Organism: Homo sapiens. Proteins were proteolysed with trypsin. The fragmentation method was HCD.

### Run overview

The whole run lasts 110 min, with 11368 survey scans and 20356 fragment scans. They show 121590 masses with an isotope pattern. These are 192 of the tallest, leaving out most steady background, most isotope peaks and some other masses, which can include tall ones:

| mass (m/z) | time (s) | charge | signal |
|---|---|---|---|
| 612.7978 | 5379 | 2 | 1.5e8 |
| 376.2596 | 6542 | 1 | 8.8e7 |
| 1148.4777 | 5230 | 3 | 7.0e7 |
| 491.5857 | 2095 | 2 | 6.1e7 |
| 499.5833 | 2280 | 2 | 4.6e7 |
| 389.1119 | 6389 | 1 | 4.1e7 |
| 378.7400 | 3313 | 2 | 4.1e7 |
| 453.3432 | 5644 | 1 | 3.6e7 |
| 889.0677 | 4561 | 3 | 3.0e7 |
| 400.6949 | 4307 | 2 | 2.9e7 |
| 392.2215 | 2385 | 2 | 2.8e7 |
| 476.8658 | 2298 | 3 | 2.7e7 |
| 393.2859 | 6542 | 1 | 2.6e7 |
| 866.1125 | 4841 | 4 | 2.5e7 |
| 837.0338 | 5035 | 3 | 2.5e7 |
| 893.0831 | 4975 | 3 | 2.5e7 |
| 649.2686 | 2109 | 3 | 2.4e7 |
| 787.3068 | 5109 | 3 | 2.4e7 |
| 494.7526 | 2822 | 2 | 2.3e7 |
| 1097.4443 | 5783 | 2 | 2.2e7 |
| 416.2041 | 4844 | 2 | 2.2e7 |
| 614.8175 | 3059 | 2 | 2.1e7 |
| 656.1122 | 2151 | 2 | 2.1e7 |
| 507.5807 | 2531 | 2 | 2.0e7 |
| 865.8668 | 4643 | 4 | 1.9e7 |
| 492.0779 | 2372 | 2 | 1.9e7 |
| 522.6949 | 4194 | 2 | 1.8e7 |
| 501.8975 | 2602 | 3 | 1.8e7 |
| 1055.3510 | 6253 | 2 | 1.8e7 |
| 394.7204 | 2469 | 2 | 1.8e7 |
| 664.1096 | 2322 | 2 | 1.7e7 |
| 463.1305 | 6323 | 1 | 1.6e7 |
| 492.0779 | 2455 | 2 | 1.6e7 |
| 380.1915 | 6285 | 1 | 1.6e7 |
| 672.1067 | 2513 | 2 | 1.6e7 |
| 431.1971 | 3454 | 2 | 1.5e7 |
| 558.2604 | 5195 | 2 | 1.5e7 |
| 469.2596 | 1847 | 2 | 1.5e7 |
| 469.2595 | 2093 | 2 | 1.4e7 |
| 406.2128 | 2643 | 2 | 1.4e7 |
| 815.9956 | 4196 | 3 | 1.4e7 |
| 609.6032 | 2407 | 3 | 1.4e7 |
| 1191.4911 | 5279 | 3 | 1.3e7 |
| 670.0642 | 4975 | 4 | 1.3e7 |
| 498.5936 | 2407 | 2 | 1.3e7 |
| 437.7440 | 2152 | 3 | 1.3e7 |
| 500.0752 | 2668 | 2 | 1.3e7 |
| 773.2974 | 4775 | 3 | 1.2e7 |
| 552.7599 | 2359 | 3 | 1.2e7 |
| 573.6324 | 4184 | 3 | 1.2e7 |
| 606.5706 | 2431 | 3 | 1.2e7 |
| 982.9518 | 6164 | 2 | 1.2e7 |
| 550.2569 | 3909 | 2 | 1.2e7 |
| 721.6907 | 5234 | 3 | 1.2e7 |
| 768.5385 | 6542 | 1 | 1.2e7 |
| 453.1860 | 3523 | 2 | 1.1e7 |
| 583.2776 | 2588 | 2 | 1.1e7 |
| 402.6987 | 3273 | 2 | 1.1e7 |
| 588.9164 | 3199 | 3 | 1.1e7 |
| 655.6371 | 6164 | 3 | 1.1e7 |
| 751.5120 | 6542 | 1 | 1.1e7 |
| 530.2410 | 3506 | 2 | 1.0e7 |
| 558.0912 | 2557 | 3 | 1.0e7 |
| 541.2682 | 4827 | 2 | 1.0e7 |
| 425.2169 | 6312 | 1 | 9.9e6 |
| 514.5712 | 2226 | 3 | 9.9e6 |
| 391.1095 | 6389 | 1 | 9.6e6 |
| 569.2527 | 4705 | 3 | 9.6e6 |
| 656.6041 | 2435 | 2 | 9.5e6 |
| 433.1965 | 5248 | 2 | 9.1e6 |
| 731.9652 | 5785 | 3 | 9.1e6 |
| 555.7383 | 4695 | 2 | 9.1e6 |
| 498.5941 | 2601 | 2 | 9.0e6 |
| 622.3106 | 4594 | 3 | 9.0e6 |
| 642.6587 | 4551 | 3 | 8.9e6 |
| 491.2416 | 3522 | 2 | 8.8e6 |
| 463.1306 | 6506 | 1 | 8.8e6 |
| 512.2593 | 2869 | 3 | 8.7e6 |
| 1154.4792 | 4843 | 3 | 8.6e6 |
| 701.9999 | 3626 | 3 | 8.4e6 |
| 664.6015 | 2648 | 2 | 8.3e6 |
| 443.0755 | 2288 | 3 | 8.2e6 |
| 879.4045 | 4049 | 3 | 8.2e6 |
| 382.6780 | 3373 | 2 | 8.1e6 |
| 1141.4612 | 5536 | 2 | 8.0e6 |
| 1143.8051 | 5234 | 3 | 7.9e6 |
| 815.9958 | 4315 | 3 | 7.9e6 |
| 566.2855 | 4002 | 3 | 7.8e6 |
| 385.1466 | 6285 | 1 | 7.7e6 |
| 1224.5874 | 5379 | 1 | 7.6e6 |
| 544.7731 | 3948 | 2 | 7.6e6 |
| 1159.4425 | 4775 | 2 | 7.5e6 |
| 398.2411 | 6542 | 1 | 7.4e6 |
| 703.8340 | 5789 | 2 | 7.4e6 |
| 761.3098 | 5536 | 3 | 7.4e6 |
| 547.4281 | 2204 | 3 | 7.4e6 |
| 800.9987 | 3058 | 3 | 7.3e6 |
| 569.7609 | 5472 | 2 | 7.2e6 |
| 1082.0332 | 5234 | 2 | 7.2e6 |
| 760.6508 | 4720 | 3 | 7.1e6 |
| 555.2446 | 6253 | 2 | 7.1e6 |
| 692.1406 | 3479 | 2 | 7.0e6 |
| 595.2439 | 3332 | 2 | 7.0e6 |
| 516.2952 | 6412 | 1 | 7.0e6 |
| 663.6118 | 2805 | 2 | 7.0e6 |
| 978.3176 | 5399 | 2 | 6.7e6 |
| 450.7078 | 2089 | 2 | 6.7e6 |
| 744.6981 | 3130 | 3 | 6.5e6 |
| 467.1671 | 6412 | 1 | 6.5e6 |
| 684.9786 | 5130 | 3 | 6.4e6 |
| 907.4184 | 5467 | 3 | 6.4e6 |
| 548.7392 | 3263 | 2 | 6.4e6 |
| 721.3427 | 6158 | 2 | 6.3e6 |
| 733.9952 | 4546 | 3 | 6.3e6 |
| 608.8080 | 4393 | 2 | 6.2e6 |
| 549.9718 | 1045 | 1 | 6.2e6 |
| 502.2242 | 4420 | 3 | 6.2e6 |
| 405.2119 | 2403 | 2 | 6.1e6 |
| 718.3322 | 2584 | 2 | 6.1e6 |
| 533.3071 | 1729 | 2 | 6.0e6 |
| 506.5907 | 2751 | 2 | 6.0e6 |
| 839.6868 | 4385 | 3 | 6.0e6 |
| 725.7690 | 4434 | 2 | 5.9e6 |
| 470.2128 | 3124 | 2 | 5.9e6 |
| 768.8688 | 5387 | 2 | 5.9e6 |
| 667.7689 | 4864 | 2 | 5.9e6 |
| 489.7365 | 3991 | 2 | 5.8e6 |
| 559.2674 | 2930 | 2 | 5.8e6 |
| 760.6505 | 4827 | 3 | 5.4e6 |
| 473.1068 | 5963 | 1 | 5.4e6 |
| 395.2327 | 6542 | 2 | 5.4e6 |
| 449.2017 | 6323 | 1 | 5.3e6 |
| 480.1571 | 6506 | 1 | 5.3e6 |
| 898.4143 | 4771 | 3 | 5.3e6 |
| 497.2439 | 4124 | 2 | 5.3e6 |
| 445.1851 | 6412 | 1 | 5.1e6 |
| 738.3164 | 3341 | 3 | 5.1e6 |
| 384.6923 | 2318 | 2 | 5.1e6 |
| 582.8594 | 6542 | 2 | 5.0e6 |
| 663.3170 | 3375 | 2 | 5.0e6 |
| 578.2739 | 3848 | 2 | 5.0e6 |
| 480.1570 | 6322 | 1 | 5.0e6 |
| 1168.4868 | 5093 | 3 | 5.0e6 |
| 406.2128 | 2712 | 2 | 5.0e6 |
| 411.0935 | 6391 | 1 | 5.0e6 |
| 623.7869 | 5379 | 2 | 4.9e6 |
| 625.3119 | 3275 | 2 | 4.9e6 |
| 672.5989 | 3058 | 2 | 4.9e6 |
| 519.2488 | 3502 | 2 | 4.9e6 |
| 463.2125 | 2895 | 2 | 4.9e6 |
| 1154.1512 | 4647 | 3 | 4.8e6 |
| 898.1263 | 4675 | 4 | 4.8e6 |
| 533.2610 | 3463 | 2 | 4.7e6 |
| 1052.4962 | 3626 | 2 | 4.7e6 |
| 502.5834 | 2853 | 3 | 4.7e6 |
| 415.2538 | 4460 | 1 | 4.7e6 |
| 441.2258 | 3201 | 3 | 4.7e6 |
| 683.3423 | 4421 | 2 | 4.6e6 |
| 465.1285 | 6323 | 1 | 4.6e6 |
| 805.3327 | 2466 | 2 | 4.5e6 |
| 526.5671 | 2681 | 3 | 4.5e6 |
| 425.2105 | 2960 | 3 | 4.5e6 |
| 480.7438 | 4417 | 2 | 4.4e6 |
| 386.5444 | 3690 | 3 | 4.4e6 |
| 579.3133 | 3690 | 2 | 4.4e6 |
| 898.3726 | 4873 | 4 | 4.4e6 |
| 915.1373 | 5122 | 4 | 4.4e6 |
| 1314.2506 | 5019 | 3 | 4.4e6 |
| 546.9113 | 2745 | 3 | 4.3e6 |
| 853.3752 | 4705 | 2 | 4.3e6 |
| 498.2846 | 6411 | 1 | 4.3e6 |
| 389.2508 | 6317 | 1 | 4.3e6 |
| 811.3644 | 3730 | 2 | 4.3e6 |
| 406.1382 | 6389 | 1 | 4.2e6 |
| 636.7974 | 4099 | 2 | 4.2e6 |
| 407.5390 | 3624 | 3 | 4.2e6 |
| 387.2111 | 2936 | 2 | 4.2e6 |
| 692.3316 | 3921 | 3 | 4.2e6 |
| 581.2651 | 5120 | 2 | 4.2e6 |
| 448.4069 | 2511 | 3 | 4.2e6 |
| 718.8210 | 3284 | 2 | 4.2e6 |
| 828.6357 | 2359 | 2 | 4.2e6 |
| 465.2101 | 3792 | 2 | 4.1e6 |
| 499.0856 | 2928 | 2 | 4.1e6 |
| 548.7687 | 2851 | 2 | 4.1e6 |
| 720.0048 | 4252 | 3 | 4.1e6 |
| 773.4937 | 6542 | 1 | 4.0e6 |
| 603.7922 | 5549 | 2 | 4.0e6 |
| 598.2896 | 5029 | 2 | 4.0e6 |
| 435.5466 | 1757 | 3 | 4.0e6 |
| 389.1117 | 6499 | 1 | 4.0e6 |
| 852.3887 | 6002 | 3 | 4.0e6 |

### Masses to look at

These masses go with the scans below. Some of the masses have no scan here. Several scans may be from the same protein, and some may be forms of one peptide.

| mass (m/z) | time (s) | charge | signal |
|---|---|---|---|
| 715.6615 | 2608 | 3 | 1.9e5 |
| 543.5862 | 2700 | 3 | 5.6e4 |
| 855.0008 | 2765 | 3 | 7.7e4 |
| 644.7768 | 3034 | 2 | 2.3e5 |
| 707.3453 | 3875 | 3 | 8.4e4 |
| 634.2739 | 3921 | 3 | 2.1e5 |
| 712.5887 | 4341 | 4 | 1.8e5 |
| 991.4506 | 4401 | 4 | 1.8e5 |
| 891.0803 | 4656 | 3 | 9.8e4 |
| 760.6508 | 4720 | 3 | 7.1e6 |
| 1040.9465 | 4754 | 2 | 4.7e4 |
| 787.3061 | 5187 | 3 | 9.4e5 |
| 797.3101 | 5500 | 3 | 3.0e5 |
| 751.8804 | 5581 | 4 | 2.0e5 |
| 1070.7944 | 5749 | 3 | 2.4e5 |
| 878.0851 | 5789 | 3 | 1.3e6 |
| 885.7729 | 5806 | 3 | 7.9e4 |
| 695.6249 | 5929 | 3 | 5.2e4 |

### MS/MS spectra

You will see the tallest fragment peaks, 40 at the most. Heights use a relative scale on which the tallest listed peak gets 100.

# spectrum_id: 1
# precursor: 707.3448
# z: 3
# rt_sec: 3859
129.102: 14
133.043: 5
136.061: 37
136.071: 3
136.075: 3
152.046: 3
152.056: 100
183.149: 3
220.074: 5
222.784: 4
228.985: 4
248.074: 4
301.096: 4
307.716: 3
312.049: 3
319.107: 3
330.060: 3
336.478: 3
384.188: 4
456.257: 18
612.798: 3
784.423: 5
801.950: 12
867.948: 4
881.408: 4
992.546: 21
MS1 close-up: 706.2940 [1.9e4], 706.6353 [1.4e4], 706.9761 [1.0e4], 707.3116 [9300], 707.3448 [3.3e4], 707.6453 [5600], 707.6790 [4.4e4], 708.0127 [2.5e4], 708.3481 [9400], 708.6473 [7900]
Fragment assignments:
133.043 → a1
220.074 → a2
248.074 → b2
301.096 → b3-H2O
319.107 → b3
384.188 → internal PSAQ
456.257 → y4
801.950 → y16-H3PO4 2+
881.408 → b17 2+
992.546 → y10-H3PO4
Top candidate: C[Carbamidomethyl]SATPSAQVKPIVSAS[Phospho]PPSR (confidence 65%); else C[Carbamidomethyl]SATPSAQVKPIVS[Phospho]ASPPSR (confidence 25%)

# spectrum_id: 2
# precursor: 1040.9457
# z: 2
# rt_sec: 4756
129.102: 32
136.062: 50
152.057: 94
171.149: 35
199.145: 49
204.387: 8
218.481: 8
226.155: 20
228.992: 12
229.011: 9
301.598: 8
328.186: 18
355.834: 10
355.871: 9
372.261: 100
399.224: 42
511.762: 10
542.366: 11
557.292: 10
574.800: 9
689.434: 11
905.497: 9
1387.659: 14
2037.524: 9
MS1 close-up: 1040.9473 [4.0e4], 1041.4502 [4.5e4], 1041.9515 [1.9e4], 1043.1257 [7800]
Fragment assignments:
129.102 → y1-H2O
171.149 → a2
199.145 → b2
226.155 → internal PK
328.186 → b3
372.261 → y3
399.224 → b4
542.366 → y5
689.434 → y6
Top candidate: VVEAVNS[Phospho]DS[Phospho]DSEFGIPKK (confidence 55%); else VVEAVNSDS[Phospho]DS[Phospho]EFGIPKK (confidence 20%); else VVEAVNS[Phospho]DSDS[Phospho]EFGIPKK (confidence 15%)

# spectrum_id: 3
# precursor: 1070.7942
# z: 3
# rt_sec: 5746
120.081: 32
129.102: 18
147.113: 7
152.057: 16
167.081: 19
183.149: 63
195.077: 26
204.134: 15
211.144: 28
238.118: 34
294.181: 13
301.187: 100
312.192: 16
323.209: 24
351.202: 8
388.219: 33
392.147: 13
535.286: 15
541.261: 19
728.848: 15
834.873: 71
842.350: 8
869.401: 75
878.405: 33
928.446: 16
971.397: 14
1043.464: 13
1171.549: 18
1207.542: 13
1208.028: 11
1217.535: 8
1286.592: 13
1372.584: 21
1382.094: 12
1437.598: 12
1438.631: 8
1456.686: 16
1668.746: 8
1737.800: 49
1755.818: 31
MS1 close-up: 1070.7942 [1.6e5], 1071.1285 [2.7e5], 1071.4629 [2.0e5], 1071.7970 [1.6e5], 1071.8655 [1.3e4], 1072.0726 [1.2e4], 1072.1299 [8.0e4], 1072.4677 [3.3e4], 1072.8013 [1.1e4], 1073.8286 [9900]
Fragment assignments:
120.081 → imm. F
129.102 → y1-H2O
147.113 → y1
183.149 → internal PI-CO
204.134 → y2
211.144 → internal PI
238.118 → b3-H2O
294.181 → internal PIT-H2O
301.187 → y3
312.192 → internal PIT
351.202 → b4-H2O
388.219 → y4
392.147 → internal DEF
535.286 → y5
541.261 → internal PITND
728.848 → y13 2+
869.401 → y16-H3PO4 2+
928.446 → y8
1043.464 → y9
1171.549 → y10
1207.542 → y22-H3PO4 2+
1286.592 → y11
1372.584 → y25-H3PO4 2+
1456.686 → y13
1737.800 → y16-H3PO4
Top candidate: ASPITNDGEDEFVPS[Phospho]DGLDKDEYTFSPGK (confidence 80%); else AS[Phospho]PITNDGEDEFVPSDGLDKDEYTFSPGK (confidence 10%)

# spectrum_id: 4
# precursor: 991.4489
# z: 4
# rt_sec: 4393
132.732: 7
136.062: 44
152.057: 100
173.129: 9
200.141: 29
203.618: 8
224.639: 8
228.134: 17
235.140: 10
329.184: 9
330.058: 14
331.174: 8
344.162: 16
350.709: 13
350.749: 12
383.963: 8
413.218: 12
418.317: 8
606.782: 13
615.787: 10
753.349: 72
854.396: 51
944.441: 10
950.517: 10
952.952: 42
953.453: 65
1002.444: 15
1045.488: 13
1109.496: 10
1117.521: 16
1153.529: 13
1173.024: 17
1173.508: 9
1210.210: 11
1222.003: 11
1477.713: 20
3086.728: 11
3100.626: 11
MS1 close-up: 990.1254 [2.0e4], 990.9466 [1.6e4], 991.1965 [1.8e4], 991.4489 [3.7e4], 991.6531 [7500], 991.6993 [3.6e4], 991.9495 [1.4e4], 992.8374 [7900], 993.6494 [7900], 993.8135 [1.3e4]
Fragment assignments:
200.141 → a2
228.134 → b2
329.184 → internal SIQ
344.162 → internal PVM[Oxidation]
413.218 → y3
753.349 → y6
854.396 → y7
952.952 → y18-H3PO4 2+
953.453 → y8
1045.488 → b10
1109.496 → y20 2+
1117.521 → y22-H3PO4 2+
1222.003 → y23-NH3 2+
1477.713 → y13
Top candidate: QVPVM[Oxidation]QGTGMQGASIQGGSQPGGFS[Phospho]PGQNQVTPQDHEK isolated at M+2 (confidence 90%)

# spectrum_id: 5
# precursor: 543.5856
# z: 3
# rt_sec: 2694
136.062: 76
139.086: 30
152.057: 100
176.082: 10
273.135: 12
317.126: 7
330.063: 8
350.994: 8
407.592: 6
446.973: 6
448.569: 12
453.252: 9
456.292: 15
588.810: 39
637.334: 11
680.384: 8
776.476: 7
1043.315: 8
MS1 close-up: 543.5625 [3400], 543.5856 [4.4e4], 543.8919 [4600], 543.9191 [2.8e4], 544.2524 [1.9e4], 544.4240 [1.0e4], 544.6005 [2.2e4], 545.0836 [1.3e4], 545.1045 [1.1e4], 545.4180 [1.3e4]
Fragment assignments:
453.252 → y8 2+
456.292 → y4
588.810 → y11 2+
637.334 → y12 2+
680.384 → y6
Top candidate: TSS[Phospho]PPSSPQHSPALR (confidence 55%); else TS[Phospho]SPPSSPQHSPALR (confidence 20%); else T[Phospho]SSPPSSPQHSPALR (confidence 15%)

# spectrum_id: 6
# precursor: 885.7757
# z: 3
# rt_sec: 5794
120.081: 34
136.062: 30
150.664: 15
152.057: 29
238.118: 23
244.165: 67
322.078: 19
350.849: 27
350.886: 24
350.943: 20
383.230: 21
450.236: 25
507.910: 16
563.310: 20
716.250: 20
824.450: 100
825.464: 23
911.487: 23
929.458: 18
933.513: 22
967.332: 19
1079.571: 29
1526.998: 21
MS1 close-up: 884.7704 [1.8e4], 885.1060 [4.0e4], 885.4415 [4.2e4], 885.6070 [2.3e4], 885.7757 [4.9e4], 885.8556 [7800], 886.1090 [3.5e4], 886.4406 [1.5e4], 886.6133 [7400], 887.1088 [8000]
Fragment assignments:
244.165 → y2
322.078 → internal PGS[Phospho]
383.230 → internal PTAI
450.236 → internal PASPP
824.450 → y8
911.487 → y9
1079.571 → y11
Top candidate: ADTTTPTPTAILAPGS[Phospho]PASPPGSLEPK isolated at M+1 (confidence 30%); else ADTTT[Phospho]PTPTAILAPGSPASPPGSLEPK isolated at M+1 (confidence 10%); else ADTTTPT[Phospho]PTAILAPGSPASPPGSLEPK isolated at M+1 (confidence 10%)

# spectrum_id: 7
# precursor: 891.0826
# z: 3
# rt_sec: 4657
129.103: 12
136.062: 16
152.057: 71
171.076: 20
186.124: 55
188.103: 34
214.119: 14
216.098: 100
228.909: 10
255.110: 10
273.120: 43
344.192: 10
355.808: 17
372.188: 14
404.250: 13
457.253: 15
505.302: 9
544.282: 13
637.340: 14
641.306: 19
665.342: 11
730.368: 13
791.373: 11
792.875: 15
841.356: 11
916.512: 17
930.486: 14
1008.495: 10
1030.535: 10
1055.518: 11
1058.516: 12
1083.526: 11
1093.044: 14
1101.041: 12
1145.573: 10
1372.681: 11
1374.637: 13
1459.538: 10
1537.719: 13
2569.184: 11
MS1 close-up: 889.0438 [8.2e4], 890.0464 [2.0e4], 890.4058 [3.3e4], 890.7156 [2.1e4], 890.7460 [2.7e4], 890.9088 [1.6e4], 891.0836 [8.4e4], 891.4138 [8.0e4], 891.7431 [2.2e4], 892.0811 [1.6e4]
Fragment assignments:
129.103 → y1-H2O
188.103 → a2
216.098 → b2
255.110 → b3-H2O
273.120 → b3
344.192 → a4
372.188 → b4
404.250 → y4
505.302 → y5
641.306 → y12 2+
916.512 → y9
1101.041 → y22-H3PO4 2+
Top candidate: NTGVSPASRPS[Phospho]PGTPTS[Phospho]PSNLTSGLK isolated at M+1 (confidence 40%); else NTGVS[Phospho]PASRPSPGTPTS[Phospho]PSNLTSGLK isolated at M+1 (confidence 15%); else NTGVSPASRPSPGT[Phospho]PTS[Phospho]PSNLTSGLK isolated at M+1 (confidence 15%); else NTGVSPAS[Phospho]RPSPGTPTS[Phospho]PSNLTSGLK isolated at M+1 (confidence 5%)

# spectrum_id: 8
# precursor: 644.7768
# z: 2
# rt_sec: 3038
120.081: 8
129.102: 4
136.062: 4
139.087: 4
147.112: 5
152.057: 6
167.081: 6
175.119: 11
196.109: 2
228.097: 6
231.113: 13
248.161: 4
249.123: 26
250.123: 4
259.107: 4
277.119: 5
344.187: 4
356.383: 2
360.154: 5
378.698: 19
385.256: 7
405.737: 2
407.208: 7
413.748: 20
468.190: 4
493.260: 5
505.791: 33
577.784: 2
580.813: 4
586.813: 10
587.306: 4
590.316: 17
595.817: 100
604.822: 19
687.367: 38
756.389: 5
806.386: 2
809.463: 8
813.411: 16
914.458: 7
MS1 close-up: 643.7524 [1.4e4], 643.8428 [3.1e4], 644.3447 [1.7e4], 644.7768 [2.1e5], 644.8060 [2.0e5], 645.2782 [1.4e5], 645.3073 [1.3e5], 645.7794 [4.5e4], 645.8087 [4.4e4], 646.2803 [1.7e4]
Fragment assignments:
120.081 → imm. F
129.102 → y1-H2O
147.112 → y1
248.161 → y2
249.123 → a2
259.107 → b2-H2O
277.119 → b2
344.187 → y7 2+
360.154 → b3-H2O
378.698 → y8-H3PO4 2+
407.208 → y9-H3PO4 2+
493.260 → y5
590.316 → y6
687.367 → y7
756.389 → y8-H3PO4
813.411 → y9-H3PO4
914.458 → y10-H3PO4
Top candidate: EFTGS[Phospho]PPSSATK (confidence 99%)

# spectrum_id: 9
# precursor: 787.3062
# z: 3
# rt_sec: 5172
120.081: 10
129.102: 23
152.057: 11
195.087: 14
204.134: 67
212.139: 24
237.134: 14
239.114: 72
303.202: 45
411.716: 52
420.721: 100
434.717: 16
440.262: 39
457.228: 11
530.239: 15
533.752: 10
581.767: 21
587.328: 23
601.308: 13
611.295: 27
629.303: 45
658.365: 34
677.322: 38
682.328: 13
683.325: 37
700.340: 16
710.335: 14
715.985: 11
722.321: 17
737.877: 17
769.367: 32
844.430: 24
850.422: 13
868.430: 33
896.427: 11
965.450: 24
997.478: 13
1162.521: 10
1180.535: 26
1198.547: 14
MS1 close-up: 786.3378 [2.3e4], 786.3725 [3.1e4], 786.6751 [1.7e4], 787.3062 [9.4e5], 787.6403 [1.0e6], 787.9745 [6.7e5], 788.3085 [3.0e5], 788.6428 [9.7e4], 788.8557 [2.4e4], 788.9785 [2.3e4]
Fragment assignments:
120.081 → imm. F
129.102 → y1-H2O
204.134 → y2
237.134 → internal HV
239.114 → b2
303.202 → y3
434.717 → b9-H3PO4 2+
440.262 → y4
457.228 → y9-H3PO4 2+
530.239 → b5
587.328 → y5
601.308 → a6
611.295 → b6-H2O
629.303 → b6
658.365 → y6
682.328 → b7-H2O
700.340 → b7
769.367 → b8-H3PO4
844.430 → y8
868.430 → b9-H3PO4
997.478 → b10-H3PO4
Top candidate: HTFSGVAS[Phospho]VES[Phospho]SS[Phospho]GEAFHVGK (confidence 45%); else HTFSGVAS[Phospho]VESS[Phospho]S[Phospho]GEAFHVGK (confidence 35%); else HTFSGVAS[Phospho]VES[Phospho]S[Phospho]SGEAFHVGK (confidence 10%); else HTFSGVASVES[Phospho]S[Phospho]S[Phospho]GEAFHVGK (confidence 5%)

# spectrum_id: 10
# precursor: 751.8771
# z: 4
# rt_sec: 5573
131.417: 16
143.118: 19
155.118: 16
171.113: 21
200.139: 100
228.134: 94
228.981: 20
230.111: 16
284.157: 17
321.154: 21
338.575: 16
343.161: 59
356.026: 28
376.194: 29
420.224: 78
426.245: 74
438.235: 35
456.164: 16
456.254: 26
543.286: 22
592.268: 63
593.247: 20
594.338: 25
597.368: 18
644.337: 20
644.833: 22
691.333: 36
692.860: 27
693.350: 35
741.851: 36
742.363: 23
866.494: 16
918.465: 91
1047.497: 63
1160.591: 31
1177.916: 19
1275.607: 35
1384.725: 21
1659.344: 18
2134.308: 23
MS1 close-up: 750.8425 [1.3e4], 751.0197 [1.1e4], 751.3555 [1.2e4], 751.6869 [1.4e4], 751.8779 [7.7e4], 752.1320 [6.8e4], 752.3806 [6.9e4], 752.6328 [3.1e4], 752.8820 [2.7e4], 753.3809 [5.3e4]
Fragment assignments:
143.118 → a2
171.113 → b2
426.245 → y4
593.247 → y5
594.338 → y6-H3PO4
644.337 → y12-H3PO4 2+
644.833 → y12-H3PO4 2+ M+1
692.860 → y13-H3PO4 2+
741.851 → y13 2+
1384.725 → y13-H3PO4
Top candidate: AVTTVTQSTPVPGPSVPPPEELQVS[Phospho]PGPR (confidence 35%)

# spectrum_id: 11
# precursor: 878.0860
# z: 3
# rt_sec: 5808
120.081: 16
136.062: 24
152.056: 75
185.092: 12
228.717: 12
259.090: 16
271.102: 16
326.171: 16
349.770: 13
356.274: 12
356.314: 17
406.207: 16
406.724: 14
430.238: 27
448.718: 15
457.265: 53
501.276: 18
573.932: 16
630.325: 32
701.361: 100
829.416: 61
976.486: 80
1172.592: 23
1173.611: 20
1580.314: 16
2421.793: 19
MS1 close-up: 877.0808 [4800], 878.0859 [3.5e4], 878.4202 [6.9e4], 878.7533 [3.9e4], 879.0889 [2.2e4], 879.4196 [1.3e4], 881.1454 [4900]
Fragment assignments:
120.081 → imm. F
185.092 → internal SP
271.102 → b3-H3PO4
406.207 → y8-H2O 2+
430.238 → y4
501.276 → y5
630.325 → y6
701.361 → y7
829.416 → y8
976.486 → y9
1172.592 → y11
Top candidate: S[Phospho]NSAPLIHGLSDTSPVFQAEAPSAR (confidence 30%); else SNSAPLIHGLSDTS[Phospho]PVFQAEAPSAR (confidence 30%); else SNS[Phospho]APLIHGLSDTSPVFQAEAPSAR (confidence 20%); else SNSAPLIHGLS[Phospho]DTSPVFQAEAPSAR (confidence 5%)

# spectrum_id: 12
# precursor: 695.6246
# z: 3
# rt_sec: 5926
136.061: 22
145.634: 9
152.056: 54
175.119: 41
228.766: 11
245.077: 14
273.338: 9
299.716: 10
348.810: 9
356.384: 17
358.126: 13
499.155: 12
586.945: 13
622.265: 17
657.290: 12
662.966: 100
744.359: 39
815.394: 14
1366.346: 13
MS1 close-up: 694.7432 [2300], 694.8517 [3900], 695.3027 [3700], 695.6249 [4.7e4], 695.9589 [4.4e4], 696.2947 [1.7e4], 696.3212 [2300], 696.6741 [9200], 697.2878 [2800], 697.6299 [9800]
Fragment assignments: none made
Top candidate: none found

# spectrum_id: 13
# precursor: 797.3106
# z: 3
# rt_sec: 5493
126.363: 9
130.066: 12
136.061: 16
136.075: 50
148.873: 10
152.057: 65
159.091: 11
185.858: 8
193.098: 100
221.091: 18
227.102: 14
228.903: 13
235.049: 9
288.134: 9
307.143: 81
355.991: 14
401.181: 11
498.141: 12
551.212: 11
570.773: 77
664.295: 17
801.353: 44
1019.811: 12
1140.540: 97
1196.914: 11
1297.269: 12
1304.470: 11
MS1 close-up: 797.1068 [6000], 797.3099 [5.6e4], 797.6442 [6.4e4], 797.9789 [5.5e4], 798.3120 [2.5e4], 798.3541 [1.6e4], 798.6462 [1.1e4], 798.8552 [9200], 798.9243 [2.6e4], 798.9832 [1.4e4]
Fragment assignments:
136.075 → imm. Y
159.091 → imm. W
193.098 → a2
221.091 → b2
227.102 → internal EP
288.134 → internal TW
307.143 → y2
401.181 → y6 2+
551.212 → y4
570.773 → y9 2+
664.295 → y5
801.353 → y6
1140.540 → y9
Top candidate: GYTS[Phospho]DDDTWEPEIHLEDC[Carbamidomethyl]K (confidence 45%); else GYTSDDDT[Phospho]WEPEIHLEDC[Carbamidomethyl]K (confidence 25%); else GYT[Phospho]SDDDTWEPEIHLEDC[Carbamidomethyl]K (confidence 20%)

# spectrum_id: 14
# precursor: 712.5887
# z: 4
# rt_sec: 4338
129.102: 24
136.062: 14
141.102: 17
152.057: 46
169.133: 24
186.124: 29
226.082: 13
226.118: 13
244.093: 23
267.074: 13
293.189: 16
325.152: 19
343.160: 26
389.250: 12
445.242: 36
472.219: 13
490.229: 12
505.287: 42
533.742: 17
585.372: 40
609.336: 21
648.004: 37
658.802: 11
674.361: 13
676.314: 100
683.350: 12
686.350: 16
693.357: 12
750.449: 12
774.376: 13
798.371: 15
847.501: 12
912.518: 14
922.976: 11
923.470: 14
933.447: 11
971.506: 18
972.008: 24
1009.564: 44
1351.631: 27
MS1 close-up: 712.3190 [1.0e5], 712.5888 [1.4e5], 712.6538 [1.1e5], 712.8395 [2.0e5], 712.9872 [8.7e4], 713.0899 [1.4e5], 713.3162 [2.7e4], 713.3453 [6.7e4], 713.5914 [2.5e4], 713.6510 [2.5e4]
Fragment assignments:
186.124 → y3-H2O 2+
226.082 → b2-H2O
244.093 → b2
293.189 → y5 2+
325.152 → b3-H2O
343.160 → b3
389.250 → y3
505.287 → y9 2+
585.372 → y5
609.336 → b6-H2O
912.518 → y8
922.976 → y18-H3PO4 2+
923.470 → y18-H3PO4 2+ M+1
971.506 → y19-H3PO4 2+
972.008 → y19-H3PO4 2+ M+1
1009.564 → y9
1351.631 → y25-NH3 2+
Top candidate: QDVVGKT[Phospho]PPSTTVGSHS[Phospho]PPETPVLTR (confidence 35%); else QDVVGKT[Phospho]PPSTT[Phospho]VGSHSPPETPVLTR (confidence 15%); else QDVVGKT[Phospho]PPSTTVGS[Phospho]HSPPETPVLTR (confidence 15%); else QDVVGKT[Phospho]PPS[Phospho]TTVGSHSPPETPVLTR (confidence 15%)

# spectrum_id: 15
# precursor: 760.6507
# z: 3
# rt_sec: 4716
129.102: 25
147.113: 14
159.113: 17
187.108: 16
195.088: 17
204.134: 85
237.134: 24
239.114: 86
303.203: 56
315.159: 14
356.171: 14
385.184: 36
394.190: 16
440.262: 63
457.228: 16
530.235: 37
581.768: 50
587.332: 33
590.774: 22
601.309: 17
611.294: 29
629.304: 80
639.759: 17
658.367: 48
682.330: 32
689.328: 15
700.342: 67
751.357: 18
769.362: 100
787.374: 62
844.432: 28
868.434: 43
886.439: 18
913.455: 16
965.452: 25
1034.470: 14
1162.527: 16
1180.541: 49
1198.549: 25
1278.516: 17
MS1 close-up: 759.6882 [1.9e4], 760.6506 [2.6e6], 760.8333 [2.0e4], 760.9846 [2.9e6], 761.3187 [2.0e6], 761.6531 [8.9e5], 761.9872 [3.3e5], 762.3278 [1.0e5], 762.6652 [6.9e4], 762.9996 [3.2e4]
Fragment assignments:
129.102 → y1-H2O
147.113 → y1
187.108 → y2-NH3
204.134 → y2
237.134 → internal HV
239.114 → b2
303.203 → y3
315.159 → b6 2+
356.171 → internal AFH
385.184 → b8-H2O 2+
394.190 → b8 2+
440.262 → y4
457.228 → y9-H3PO4 2+
530.235 → b5
587.332 → y5
601.309 → a6
611.294 → b6-H2O
629.304 → b6
658.367 → y6
682.330 → b7-H2O
700.342 → b7
769.362 → b8-H2O
787.374 → b8
844.432 → y8
868.434 → b9-H2O
886.439 → b9
913.455 → y9-H3PO4
Top candidate: HTFSGVASVESS[Phospho]S[Phospho]GEAFHVGK (confidence 50%); else HTFSGVASVES[Phospho]SS[Phospho]GEAFHVGK (confidence 45%)

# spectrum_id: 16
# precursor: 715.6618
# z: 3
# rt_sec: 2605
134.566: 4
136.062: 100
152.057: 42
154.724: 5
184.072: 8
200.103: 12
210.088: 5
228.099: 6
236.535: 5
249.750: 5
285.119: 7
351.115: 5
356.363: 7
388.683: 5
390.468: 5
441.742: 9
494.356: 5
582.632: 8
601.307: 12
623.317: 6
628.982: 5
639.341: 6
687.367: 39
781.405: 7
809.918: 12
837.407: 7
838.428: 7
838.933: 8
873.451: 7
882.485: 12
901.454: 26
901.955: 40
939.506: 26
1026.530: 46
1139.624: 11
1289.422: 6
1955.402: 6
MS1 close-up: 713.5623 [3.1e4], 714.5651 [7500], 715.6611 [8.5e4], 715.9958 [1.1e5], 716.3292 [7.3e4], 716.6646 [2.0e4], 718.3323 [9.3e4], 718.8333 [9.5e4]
Fragment assignments:
228.099 → b3-H2O
285.119 → b4-H2O
441.742 → y9 2+
687.367 → y14 2+
781.405 → y16 2+
809.918 → y17 2+
838.428 → y18 2+
838.933 → y18 2+ M+1
882.485 → y9
901.454 → y20-H3PO4 2+
901.955 → y20-H3PO4 2+ M+1
939.506 → y10
1026.530 → y11
1139.624 → y12
Top candidate: SGTGS[Phospho]GGSTPHISGPGPGRPSSK (confidence 80%); else S[Phospho]GTGSGGSTPHISGPGPGRPSSK (confidence 5%)

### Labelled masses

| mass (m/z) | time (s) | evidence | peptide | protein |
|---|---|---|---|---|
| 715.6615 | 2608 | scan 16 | SGTGS[Phospho]GGSTPHISGPGPGRPSSK (site uncertain) | BCL11A |
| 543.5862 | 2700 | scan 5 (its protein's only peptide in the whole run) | TSS[Phospho]PPSSPQHSPALR (site uncertain) | PRDM2 (rests on one peptide) |
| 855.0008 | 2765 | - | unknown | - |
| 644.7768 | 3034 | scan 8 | EFTGS[Phospho]PPSSATK | TBC1D5 |
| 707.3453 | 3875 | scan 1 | C[Carbamidomethyl]SATPSAQVKPIVSAS[Phospho]PPSR (site uncertain) | RBM33 |
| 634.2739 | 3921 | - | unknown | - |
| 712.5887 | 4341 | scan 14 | QDVVGKT[Phospho]PPSTTVGSHS[Phospho]PPETPVLTR (only a guess) | ZMYND8, if the peptide is right |
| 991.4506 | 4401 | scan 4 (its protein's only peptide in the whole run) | QVPVM[Oxidation]QGTGMQGASIQGGSQPGGFS[Phospho]PGQNQVTPQDHEK isolated at M+2 | CSTF2 (rests on one peptide) |
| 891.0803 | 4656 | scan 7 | NTGVSPASRPS[Phospho]PGTPTS[Phospho]PSNLTSGLK isolated at M+1 (only a guess) | RPRD2, if the peptide is right |
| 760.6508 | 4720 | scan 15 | HTFSGVASVESS[Phospho]S[Phospho]GEAFHVGK (site uncertain) | AHSG of Bos taurus, a contaminant |
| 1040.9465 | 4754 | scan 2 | VVEAVNS[Phospho]DS[Phospho]DSEFGIPKK (site uncertain) | TOP2B |
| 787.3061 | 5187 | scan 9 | HTFSGVAS[Phospho]VES[Phospho]SS[Phospho]GEAFHVGK (site uncertain) | AHSG of Bos taurus, a contaminant |
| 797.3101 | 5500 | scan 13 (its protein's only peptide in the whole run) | GYTS[Phospho]DDDTWEPEIHLEDC[Carbamidomethyl]K (site uncertain) | MPHOSPH8 (rests on one peptide) |
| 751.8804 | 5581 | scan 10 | AVTTVTQSTPVPGPSVPPPEELQVS[Phospho]PGPR (only a guess) | HCFC1, if the peptide is right |
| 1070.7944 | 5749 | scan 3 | ASPITNDGEDEFVPS[Phospho]DGLDKDEYTFSPGK (site uncertain) | TOP2B |
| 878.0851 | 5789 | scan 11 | S[Phospho]NSAPLIHGLSDTSPVFQAEAPSAR (site uncertain) | PABIR1 |
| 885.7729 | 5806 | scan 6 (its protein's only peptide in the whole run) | ADTTTPTPTAILAPGS[Phospho]PASPPGSLEPK isolated at M+1 (only a guess) | BRD2, if the peptide is right (rests on one peptide) |
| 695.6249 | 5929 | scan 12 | unknown | - |

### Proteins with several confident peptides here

- Scans 2 and 3: 2 peptides of DNA topoisomerase 2-beta (TOP2B, Q02880). These scans cover residues 1399-1427 and 1516-1533 of its 1626 residues.